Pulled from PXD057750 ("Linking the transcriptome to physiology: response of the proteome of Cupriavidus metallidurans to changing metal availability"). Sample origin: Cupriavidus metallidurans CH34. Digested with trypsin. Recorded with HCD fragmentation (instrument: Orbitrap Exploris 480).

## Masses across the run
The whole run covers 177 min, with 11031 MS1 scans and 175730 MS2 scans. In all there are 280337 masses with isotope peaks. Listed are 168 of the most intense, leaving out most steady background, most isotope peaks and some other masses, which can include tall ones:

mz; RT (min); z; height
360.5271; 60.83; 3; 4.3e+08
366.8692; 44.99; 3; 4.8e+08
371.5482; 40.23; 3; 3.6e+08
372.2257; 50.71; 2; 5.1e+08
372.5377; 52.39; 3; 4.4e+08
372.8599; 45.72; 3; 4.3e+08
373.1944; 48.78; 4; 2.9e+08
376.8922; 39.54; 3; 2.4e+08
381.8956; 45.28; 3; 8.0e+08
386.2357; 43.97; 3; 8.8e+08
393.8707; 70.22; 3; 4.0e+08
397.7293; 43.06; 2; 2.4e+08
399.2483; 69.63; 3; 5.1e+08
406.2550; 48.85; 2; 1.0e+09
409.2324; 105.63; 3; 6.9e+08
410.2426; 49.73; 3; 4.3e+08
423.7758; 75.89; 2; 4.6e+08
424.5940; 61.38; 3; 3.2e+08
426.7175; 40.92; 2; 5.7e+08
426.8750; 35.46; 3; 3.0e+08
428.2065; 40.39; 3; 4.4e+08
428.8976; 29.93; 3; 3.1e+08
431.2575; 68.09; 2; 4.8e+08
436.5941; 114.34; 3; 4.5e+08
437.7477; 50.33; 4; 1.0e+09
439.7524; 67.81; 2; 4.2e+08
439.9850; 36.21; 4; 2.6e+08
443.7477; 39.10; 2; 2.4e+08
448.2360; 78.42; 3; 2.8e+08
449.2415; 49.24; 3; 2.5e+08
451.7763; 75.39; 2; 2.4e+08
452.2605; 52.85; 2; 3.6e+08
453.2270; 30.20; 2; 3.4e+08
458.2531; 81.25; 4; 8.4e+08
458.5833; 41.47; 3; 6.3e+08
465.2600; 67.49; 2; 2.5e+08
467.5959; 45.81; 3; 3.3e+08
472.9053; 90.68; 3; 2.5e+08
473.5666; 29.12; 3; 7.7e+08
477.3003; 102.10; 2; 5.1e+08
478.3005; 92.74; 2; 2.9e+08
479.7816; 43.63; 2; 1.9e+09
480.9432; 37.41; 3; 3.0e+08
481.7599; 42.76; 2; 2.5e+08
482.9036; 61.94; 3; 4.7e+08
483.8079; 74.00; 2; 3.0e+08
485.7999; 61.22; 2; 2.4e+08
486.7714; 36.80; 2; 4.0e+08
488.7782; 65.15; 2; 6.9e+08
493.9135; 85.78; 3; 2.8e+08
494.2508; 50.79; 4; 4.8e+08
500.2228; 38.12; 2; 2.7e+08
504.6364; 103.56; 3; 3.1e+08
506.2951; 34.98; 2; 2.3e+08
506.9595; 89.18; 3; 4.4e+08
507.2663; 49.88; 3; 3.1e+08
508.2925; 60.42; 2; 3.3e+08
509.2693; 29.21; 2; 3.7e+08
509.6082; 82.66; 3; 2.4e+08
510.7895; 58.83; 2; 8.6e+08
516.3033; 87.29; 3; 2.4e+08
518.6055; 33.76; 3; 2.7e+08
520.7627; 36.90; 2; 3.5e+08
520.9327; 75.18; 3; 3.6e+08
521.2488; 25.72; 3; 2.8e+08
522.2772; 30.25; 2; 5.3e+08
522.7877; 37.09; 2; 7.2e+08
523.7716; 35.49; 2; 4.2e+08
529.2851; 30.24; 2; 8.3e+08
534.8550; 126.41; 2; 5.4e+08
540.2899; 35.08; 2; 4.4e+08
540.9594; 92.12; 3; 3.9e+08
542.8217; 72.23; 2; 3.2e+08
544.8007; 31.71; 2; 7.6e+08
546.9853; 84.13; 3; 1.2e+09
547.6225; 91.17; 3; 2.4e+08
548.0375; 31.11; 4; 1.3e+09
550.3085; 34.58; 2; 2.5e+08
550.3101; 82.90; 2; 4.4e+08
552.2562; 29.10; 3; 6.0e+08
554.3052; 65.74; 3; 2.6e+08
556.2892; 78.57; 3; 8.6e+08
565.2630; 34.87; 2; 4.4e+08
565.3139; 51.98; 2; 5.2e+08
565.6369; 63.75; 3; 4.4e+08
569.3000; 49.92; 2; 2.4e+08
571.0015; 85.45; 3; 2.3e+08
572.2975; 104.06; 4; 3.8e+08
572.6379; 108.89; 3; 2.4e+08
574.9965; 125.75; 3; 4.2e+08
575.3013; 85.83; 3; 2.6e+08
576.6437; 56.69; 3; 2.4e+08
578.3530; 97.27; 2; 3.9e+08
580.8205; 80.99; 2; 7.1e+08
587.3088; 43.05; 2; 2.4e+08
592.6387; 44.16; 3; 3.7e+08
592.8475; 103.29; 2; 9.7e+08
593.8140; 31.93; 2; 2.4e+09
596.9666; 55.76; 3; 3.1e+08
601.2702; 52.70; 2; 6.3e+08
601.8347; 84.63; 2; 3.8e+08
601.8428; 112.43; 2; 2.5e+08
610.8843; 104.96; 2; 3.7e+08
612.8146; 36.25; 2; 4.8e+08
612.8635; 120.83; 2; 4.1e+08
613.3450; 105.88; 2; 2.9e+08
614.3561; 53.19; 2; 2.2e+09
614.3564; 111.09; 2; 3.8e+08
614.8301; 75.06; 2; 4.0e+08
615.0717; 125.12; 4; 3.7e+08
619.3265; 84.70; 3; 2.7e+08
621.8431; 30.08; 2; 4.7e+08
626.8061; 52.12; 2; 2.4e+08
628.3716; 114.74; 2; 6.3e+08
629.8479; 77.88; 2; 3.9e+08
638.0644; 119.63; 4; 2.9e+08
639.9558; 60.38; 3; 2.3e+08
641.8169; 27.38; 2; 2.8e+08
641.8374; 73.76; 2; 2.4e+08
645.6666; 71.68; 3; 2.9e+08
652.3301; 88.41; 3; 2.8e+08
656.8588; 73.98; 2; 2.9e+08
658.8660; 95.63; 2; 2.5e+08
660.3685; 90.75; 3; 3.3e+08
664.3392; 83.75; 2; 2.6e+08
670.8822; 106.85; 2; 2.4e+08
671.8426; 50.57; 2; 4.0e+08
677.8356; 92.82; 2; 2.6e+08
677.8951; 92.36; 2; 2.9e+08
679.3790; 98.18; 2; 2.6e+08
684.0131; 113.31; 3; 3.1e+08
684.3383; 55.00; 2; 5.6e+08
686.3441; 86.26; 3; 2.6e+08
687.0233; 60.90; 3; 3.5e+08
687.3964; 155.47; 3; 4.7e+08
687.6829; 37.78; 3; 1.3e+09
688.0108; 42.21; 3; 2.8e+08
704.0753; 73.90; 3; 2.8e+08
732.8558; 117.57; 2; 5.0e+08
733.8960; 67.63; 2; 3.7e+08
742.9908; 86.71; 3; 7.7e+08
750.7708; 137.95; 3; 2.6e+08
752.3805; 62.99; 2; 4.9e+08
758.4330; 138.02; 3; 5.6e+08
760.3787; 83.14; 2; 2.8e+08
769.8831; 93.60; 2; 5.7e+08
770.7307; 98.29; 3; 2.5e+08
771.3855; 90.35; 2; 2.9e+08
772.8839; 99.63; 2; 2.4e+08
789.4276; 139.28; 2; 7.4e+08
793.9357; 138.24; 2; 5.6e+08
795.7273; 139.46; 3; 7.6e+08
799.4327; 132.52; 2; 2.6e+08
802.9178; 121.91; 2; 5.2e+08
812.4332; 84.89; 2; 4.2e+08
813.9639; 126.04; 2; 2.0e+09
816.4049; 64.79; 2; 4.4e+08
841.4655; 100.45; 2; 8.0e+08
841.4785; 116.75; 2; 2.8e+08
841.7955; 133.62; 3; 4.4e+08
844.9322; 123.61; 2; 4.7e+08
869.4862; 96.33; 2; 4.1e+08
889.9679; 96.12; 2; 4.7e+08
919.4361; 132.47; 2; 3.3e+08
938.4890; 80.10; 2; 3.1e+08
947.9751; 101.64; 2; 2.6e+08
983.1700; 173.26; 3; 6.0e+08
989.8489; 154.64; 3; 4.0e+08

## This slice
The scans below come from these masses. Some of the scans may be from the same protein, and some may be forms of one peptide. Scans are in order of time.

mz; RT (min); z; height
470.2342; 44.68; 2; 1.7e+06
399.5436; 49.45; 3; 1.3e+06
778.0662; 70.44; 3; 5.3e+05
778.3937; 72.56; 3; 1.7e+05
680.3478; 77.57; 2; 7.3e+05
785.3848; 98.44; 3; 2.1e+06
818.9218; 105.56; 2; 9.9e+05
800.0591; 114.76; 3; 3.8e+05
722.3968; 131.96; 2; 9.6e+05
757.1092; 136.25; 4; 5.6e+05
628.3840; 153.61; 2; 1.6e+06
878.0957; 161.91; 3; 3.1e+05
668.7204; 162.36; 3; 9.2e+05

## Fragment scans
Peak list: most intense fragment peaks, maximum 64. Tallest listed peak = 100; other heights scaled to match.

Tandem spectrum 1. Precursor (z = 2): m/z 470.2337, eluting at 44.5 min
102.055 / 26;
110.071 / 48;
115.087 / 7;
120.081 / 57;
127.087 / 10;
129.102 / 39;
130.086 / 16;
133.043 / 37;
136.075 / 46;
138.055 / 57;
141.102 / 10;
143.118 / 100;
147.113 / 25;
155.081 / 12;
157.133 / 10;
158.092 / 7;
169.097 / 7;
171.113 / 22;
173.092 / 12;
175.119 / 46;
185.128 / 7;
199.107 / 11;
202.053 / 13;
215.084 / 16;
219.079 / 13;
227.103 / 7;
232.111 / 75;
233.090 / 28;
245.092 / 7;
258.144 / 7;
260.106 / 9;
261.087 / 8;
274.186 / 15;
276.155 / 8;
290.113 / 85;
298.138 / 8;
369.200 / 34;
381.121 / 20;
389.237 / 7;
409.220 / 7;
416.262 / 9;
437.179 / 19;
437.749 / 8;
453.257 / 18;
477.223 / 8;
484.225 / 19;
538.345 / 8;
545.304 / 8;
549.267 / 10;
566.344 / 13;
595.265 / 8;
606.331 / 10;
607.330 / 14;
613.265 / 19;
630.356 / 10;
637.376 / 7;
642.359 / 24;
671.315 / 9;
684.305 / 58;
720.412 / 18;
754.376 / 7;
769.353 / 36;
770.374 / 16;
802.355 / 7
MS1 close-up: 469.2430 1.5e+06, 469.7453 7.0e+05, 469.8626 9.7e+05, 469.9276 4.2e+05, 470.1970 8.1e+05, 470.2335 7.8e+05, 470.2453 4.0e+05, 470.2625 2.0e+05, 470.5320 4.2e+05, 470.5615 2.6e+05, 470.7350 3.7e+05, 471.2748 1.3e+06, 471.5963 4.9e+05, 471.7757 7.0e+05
Match: GLGYC(+57.02)LEK (0.99)
Assignments:
  143.118 a2
  136.075 Imm-Y
  129.102 y1-H2O
  133.043 Imm-C(cam)
  769.353 y6
  102.055 Imm-E
  147.113 y1
  171.113 b2
  381.121 internal-GYC(+57.02)
  130.086 y1-NH3
  549.267 y4
  276.155 y2
  389.237 y3
  258.144 y2-H2O
Probable co-eluting peptide: RAPGALAEPEAIGR [z=3] - y1 175.119, y4 416.262, b5 453.257, y5 545.304, b7 637.376, y6 642.359

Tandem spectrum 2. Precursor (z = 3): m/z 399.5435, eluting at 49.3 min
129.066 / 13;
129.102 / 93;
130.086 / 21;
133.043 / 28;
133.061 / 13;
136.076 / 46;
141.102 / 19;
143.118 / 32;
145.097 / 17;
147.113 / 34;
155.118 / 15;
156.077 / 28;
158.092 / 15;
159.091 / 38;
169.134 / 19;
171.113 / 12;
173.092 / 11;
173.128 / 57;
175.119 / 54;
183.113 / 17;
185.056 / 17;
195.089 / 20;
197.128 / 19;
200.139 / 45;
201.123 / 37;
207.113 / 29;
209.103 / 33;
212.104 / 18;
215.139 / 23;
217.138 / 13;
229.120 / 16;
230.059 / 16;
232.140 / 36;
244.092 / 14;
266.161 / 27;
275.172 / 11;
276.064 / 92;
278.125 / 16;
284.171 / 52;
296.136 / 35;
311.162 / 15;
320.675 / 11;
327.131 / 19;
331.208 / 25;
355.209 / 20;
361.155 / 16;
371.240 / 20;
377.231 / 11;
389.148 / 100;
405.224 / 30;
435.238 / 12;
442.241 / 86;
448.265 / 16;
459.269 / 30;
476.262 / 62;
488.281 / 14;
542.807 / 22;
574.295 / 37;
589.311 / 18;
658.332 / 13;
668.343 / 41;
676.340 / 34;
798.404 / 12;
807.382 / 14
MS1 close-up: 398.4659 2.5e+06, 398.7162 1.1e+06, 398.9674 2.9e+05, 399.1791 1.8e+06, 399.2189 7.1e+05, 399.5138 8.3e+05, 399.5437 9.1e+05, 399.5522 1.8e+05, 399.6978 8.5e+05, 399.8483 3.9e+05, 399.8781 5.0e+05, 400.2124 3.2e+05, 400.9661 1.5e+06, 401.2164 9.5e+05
Match: HGPLAFDQVGR (0.99)
Assignments:
  442.241 y4-NH3
  476.262 b5
  175.119 y1
  574.295 y5
  232.140 y2
  405.224 b4
  459.269 y4
  331.208 y3
  195.089 b2
  448.265 a5
  158.092 y1-NH3
  377.231 a4
Probable co-eluting peptide: C(+57.02)DLMSFSAHK [z=3] - y1 147.113, b2 276.064, y2 284.171, y3 355.209, b3 389.148, y5 589.311, y6 676.340, y7 807.382

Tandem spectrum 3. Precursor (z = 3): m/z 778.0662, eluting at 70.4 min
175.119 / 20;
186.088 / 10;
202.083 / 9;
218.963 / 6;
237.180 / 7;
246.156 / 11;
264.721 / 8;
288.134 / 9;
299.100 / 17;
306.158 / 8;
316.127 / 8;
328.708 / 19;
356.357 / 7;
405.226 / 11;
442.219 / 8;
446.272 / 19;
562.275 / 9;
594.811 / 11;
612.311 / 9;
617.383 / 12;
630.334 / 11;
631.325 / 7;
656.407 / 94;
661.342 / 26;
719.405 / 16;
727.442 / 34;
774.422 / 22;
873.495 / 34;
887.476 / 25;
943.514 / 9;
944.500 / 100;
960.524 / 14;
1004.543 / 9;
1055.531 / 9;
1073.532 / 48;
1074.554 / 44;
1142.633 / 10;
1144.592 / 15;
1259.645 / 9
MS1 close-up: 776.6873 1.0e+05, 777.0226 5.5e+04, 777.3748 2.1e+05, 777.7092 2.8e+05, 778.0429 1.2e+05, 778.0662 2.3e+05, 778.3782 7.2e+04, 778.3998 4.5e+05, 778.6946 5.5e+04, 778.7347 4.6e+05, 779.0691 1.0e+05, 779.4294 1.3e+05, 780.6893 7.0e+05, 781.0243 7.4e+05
Match: AGQPAHVIVSNNAEGC(+57.02)APLSIAR (0.99)
Assignments:
  944.500 y9
  656.407 y6
  1073.532 y10
  1074.554 b11
  727.442 y7
  873.495 b9
  661.342 b7
  887.476 y8
  774.422 b8
  175.119 y1
  446.272 y4
  328.708 y6^2+
  1144.592 y11
  960.524 b10
  405.226 internal-PAHV
  246.156 y2
  594.811 b12^2+
  630.334 b13^2+
  186.088 internal-GQ
  1259.645 b13
  943.514 b10-NH3
  562.275 b6
  1055.531 y10-H2O
  202.083 internal-SN
  316.127 internal-SNN
  306.158 internal-PAH

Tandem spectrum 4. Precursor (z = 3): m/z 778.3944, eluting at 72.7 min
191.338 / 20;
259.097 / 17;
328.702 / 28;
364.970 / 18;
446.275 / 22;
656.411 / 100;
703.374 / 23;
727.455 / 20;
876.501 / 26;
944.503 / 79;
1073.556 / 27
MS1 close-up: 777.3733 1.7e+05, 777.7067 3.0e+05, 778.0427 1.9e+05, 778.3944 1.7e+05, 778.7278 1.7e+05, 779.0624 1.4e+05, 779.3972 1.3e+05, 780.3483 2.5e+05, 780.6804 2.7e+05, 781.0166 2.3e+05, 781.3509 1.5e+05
Match: AGQPAHVIVSN(+0.98)NAEGC(+57.02)APLSIAR (0.30) / AGQPAHVIVSNN(+0.98)AEGC(+57.02)APLSIAR (0.20) / AGQ(+0.98)PAHVIVSNNAEGC(+57.02)APLSIAR (0.10)
Assignments, assuming the first:
  656.411 y6
  944.503 y9
  328.702 y6^2+
  1073.556 y10
  446.275 y4
  727.455 y7

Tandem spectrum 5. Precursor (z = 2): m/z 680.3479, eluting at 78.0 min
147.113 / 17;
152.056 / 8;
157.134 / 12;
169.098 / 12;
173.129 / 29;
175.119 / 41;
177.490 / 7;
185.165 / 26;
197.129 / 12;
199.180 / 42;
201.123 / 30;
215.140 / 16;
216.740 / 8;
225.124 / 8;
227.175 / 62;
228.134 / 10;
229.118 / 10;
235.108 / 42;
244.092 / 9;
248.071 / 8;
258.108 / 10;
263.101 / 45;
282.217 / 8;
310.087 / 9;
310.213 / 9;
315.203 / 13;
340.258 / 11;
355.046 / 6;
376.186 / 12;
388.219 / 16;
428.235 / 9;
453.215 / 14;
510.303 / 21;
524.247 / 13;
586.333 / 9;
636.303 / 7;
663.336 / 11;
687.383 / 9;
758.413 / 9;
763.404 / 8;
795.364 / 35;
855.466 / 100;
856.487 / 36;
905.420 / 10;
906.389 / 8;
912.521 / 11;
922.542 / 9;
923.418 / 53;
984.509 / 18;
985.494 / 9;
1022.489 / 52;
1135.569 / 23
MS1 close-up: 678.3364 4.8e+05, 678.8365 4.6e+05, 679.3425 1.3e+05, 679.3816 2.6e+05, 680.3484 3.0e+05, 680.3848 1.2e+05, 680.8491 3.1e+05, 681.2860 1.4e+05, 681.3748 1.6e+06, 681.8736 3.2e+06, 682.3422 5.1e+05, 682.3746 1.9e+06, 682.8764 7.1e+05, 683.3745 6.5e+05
Match: DFIEPATSGLGPR (0.99)
Assignments:
  855.466 y9
  263.101 b2
  235.108 a2
  175.119 y1
  984.509 y10
  376.186 b3
  228.134 internal-GLG
  758.413 y8
  687.383 y7
  586.333 y6
  428.235 y9^2+

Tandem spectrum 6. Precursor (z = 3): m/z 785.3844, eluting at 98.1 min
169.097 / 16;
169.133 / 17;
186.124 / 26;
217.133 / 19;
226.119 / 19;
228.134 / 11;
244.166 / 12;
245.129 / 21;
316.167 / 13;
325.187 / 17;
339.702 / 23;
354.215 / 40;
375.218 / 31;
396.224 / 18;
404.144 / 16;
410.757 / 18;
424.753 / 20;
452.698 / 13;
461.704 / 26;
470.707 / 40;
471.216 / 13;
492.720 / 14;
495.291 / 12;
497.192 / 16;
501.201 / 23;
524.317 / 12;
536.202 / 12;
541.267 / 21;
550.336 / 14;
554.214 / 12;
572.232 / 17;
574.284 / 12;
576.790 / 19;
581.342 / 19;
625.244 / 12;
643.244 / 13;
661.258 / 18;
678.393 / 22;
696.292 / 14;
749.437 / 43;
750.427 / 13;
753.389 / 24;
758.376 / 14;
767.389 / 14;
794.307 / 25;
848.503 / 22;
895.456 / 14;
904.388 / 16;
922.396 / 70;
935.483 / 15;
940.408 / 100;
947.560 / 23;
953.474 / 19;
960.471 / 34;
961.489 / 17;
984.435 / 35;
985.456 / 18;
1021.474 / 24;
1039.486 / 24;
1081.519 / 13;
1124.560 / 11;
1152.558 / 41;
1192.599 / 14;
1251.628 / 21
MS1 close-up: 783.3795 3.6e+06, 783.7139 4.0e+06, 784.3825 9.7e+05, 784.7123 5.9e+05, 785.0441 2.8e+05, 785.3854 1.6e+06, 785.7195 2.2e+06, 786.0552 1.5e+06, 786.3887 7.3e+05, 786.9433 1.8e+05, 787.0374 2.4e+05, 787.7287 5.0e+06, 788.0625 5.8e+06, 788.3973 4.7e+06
Match: no reliable match

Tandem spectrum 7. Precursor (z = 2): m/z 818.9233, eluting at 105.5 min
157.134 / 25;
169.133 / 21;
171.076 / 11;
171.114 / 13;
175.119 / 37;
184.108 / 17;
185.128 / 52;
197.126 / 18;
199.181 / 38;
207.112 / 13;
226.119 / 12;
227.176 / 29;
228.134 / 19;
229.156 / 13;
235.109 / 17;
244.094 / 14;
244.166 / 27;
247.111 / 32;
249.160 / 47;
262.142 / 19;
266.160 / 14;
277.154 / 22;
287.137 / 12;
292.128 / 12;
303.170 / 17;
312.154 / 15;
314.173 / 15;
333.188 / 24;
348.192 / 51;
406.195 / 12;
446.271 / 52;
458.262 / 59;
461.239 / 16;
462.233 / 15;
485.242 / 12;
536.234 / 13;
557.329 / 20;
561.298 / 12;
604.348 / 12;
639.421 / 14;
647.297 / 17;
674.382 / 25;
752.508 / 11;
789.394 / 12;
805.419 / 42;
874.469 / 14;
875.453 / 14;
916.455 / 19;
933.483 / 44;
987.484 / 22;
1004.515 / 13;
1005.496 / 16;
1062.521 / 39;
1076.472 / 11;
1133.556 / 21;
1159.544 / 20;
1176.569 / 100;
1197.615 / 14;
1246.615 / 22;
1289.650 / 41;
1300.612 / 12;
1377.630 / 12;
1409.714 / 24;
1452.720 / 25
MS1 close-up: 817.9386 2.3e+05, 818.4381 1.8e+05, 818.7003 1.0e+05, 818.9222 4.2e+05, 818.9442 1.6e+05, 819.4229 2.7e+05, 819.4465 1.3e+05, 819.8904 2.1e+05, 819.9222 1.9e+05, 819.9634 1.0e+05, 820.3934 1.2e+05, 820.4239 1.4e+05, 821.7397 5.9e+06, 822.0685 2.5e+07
Match: IAYLNEQMLDLSAR (0.99)
Assignments:
  1176.569 y10
  185.128 b2
  446.271 y4
  348.192 b3
  249.160 internal-YL-CO
  933.483 y8
  805.419 y7
  1289.650 y11
  1062.521 y9
  175.119 y1
  157.134 a2
  674.382 y6
  1452.720 y12
  333.188 y3
  277.154 internal-YL
  1159.544 y10-NH3
  228.134 internal-LN
  916.455 y8-NH3
  235.109 internal-AY
  462.233 internal-AYLN
  244.094 internal-NE
  207.112 internal-AY-CO
  561.298 y5

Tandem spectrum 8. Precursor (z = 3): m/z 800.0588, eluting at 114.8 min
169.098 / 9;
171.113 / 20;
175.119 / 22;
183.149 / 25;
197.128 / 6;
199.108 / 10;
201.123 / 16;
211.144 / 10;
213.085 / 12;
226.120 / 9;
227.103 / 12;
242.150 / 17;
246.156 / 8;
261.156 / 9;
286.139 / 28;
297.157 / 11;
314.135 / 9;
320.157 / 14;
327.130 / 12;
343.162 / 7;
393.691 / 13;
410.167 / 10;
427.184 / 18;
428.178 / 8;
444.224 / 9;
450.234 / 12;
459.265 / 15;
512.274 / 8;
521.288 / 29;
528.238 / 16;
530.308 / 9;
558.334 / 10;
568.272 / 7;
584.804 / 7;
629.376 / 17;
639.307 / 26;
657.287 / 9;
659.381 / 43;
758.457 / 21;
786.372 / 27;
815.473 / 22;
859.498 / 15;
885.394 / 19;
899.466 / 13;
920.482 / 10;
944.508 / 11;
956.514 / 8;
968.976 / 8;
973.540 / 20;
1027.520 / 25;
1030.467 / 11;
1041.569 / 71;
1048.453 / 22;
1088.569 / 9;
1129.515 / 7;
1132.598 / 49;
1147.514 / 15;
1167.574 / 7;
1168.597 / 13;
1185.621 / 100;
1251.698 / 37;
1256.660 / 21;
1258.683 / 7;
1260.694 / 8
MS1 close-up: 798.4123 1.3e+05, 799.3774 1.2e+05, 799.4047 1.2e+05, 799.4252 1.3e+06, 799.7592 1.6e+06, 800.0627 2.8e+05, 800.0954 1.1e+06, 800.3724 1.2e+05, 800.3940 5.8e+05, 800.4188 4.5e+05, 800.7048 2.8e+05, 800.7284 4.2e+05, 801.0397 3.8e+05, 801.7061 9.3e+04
Match: GLDLGADDYM(+15.99)AKPFALSELEAR (0.90)
Assignments:
  1132.598 y10
  286.139 b3
  175.119 y1
  171.113 b2
  1260.694 y11
  246.156 y2

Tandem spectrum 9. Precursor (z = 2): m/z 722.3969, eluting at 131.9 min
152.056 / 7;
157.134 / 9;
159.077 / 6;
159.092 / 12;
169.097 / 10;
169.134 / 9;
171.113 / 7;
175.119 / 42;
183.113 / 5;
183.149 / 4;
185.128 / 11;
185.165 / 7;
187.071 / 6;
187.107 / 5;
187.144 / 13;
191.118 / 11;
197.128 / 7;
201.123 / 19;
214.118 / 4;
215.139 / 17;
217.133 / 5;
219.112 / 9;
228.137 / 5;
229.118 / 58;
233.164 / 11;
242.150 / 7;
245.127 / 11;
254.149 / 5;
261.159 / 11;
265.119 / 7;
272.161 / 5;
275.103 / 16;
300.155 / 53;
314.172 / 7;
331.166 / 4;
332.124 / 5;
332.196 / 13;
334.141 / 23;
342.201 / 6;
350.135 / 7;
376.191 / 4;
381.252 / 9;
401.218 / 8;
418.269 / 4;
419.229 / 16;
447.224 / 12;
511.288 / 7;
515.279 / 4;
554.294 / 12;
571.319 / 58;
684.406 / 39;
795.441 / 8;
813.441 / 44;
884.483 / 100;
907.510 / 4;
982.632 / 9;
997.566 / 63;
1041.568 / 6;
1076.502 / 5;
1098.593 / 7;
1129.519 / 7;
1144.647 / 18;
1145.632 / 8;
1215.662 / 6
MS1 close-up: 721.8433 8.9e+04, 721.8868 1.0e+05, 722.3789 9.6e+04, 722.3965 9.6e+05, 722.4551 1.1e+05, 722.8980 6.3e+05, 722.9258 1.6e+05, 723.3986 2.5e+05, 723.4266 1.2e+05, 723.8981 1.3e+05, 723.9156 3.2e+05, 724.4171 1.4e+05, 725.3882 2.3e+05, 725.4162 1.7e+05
Match: LDAFLAELPALDR (0.99)
Assignments:
  884.483 y8
  997.566 y9
  571.319 y5
  229.118 b2
  300.155 b3
  813.441 y7
  175.119 y1
  684.406 y6
  334.141 internal-DAF
  201.123 a2
  419.229 a4
  332.196 internal-AFL
  447.224 b4
  554.294 y5-NH3
  191.118 internal-AF-CO
  185.128 internal-LA
  233.164 internal-FL-CO
  261.159 internal-FL
  169.097 internal-PA
  219.112 internal-AF
  157.134 internal-LA-CO
  795.441 y7-H2O
  314.172 internal-LAE
  159.077 internal-DA-CO
  1215.662 y11
  187.071 internal-DA
  1041.568 b10
  272.161 a3

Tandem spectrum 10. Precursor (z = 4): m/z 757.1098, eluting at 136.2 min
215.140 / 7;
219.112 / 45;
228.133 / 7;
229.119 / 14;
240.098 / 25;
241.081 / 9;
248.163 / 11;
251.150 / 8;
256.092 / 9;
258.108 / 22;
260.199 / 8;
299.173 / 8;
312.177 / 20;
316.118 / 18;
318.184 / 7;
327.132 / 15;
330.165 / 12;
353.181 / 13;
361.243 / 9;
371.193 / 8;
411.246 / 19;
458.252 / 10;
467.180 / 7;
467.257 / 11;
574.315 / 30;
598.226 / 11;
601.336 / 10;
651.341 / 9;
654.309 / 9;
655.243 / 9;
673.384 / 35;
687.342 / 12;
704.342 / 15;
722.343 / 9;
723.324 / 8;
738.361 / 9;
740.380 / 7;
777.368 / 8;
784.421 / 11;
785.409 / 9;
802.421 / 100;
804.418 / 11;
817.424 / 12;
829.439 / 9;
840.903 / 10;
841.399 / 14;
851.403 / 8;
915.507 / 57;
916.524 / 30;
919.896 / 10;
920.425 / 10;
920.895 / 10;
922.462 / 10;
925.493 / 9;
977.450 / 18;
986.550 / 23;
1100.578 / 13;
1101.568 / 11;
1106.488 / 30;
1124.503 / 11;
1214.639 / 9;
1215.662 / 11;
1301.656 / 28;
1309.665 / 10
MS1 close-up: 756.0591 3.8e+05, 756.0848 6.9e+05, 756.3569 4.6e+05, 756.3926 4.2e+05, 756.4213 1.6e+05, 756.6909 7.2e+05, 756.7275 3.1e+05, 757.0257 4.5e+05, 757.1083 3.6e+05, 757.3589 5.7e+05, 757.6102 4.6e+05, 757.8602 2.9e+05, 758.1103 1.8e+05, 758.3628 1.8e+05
Match: EQLVDHLC(+57.02)EWGEEVSNNAIEVYVHR (0.99)
Assignments:
  802.421 y6
  915.507 y7
  673.384 y5
  1106.488 b9-H2O
  574.315 y4
  1301.656 y11
  240.098 b2-H2O
  986.550 y8
  258.108 b2
  312.177 y2
  411.246 y3
  977.450 b8-H2O
  704.342 b6-H2O
  229.119 internal-EV
  353.181 b3-H2O
  1100.578 y9
  817.424 b7-H2O
  1124.503 b9
  784.421 y6-H2O
  458.252 y7^2+
  785.409 y6-NH3
  1214.639 y10
  722.343 b6
  651.341 y11^2+
  241.081 b2-NH3
  371.193 b3
  299.173 internal-NAI
  251.150 internal-HL

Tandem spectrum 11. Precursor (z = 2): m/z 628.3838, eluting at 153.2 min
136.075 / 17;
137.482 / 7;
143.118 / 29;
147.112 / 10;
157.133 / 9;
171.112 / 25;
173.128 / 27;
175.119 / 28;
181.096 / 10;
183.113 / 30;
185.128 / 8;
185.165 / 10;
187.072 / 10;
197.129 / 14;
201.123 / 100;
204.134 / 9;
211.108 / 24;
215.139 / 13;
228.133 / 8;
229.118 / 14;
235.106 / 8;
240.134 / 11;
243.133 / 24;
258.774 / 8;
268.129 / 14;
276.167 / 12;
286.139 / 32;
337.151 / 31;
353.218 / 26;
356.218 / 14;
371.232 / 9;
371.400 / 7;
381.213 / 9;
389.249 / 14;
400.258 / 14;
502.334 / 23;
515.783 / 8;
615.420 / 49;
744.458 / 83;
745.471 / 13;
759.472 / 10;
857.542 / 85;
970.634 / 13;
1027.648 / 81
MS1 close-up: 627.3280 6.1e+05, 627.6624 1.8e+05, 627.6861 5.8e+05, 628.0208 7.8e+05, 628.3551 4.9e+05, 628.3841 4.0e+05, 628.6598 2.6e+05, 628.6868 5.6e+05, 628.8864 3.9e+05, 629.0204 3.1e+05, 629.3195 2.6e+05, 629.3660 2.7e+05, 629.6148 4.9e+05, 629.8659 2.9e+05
Match: EVGLLEILLTR (0.99)
Assignments:
  201.123 a2
  857.542 y7
  744.458 y6
  1027.648 y9
  615.420 y5
  286.139 b3
  143.118 internal-GL-CO
  175.119 y1
  171.112 internal-GL
  211.108 b2-H2O
  243.133 internal-LE
  502.334 y4
  268.129 b3-H2O
  389.249 y3
  197.129 internal-LT-H2O
  356.218 internal-LLE
  229.118 b2
  215.139 internal-LT
  970.634 y8
  276.167 y2
  381.213 b4-H2O

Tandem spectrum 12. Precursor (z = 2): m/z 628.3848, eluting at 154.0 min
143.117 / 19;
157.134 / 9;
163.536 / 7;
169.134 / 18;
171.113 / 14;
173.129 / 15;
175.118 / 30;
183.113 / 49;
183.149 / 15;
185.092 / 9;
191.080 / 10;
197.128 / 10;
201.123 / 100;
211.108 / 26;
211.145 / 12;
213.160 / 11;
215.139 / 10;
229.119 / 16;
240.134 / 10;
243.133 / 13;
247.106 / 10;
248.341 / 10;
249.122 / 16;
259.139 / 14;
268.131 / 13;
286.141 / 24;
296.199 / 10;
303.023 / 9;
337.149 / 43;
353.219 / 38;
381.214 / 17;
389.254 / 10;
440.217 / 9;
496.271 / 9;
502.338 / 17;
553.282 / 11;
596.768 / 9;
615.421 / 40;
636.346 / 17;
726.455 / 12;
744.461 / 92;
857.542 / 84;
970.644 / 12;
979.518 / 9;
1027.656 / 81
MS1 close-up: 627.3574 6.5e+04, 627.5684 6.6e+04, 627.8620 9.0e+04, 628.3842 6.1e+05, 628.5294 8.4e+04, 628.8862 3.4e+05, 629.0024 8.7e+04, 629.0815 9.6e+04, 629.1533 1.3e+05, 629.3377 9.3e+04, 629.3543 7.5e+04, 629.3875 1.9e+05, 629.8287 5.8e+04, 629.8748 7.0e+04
The same precursor as scan 11. The peaks in common include that scan's y1, y3, y4, y5, y6, y7, y8 and y9.
Match: EVGLLEILLTR (0.99)
Assignments:
  201.123 a2
  744.461 y6
  857.542 y7
  1027.656 y9
  615.421 y5
  175.118 y1
  211.108 b2-H2O
  286.141 b3
  143.117 internal-GL-CO
  502.338 y4
  381.214 b4-H2O
  229.119 b2
  259.139 y2-NH3
  171.113 internal-GL
  243.133 internal-LE
  268.131 b3-H2O
  726.455 y6-H2O
  970.644 y8
  197.128 internal-LT-H2O
  215.139 internal-LT
  389.254 y3

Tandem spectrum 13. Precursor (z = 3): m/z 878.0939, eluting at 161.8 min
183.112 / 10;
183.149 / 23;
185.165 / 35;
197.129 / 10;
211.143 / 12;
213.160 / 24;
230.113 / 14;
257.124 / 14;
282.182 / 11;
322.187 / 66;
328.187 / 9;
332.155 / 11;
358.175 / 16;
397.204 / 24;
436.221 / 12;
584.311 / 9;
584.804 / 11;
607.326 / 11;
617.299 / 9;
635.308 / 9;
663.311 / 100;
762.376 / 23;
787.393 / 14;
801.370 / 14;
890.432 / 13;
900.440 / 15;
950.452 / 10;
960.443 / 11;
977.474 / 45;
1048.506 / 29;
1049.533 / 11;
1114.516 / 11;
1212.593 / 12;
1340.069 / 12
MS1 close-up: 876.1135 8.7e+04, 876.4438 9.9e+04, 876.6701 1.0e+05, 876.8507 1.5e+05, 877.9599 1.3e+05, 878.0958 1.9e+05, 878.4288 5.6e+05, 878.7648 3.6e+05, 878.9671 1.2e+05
Match: GFYGPIPLADYLNYASQVPEDFR (0.90)
Assignments:
  663.311 y5
  322.187 y2
  977.474 y8
  1048.506 y9
  397.204 internal-PLAD
  183.149 internal-PI-CO
  762.376 y6
  801.370 y13^2+
  890.432 y7
  211.143 internal-PI
  332.155 y5^2+
  282.182 internal-PLA
  960.443 y8-NH3
  607.326 a6
  197.129 internal-VP
  635.308 b6
  617.299 b6-H2O

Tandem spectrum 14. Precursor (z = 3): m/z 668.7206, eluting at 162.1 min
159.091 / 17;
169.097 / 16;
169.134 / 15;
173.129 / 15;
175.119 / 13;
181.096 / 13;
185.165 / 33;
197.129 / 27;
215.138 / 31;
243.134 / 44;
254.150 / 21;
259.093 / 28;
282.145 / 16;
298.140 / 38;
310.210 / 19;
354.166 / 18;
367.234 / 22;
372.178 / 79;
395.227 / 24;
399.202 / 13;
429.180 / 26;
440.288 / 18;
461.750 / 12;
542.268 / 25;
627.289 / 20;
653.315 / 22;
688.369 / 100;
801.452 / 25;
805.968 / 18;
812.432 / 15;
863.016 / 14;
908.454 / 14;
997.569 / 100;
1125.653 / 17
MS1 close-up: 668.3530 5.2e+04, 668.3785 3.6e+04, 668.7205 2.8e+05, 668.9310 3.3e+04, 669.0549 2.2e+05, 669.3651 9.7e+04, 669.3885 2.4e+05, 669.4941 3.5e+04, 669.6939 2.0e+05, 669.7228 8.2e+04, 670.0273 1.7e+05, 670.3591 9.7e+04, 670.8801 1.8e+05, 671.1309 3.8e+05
Match: unknown

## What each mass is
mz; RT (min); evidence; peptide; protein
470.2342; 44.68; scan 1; GLGYC(+57.02)LEK; DNA-binding response regulator in two-component regulatory system with Rmet_0464 (Q1LR75)
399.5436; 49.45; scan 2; HGPLAFDQVGR; DNA-binding response regulator in two-component regulatory system with Rmet_0464 (Q1LR75)
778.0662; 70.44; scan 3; AGQPAHVIVSNNAEGC(+57.02)APLSIAR; DUF72 domain-containing protein (Q1LK05)
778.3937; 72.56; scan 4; AGQPAHVIVSN(+0.98)NAEGC(+57.02)APLSIAR (only a guess); DUF72 domain-containing protein (Q1LK05), if the peptide is right
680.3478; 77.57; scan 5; DFIEPATSGLGPR; DUF72 domain-containing protein (Q1LK05)
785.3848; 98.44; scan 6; unknown; -
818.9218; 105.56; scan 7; IAYLNEQMLDLSAR; DNA-binding response regulator in two-component regulatory system with Rmet_0464 (Q1LR75)
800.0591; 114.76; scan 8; GLDLGADDYM(+15.99)AKPFALSELEAR; DNA-binding response regulator in two-component regulatory system with Rmet_0464 (Q1LR75)
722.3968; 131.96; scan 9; LDAFLAELPALDR; DUF72 domain-containing protein (Q1LK05)
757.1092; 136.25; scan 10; EQLVDHLC(+57.02)EWGEEVSNNAIEVYVHR; DNA-binding response regulator in two-component regulatory system with Rmet_0464 (Q1LR75)
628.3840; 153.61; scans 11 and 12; EVGLLEILLTR; DNA-binding response regulator in two-component regulatory system with Rmet_0464 (Q1LR75)
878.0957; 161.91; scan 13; GFYGPIPLADYLNYASQVPEDFR; DUF72 domain-containing protein (Q1LK05)
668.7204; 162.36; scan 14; unknown; -

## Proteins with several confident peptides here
- Scans 1, 2, 7, 8, 10, 11 and 12: 6 peptides of DNA-binding response regulator in two-component regulatory system with Rmet_0464 (Rmet_0465, Q1LR75). These scans cover residues 90-111, 129-164, 172-196 and 213-220 of its 229 residues.
- Scans 3, 5, 9 and 13: 4 peptides of DUF72 domain-containing protein (Rmet_2644, Q1LK05). These scans cover residues 107-129, 166-178, 203-215 and 323-345 of its 356 residues. Scan 4 may belong here too.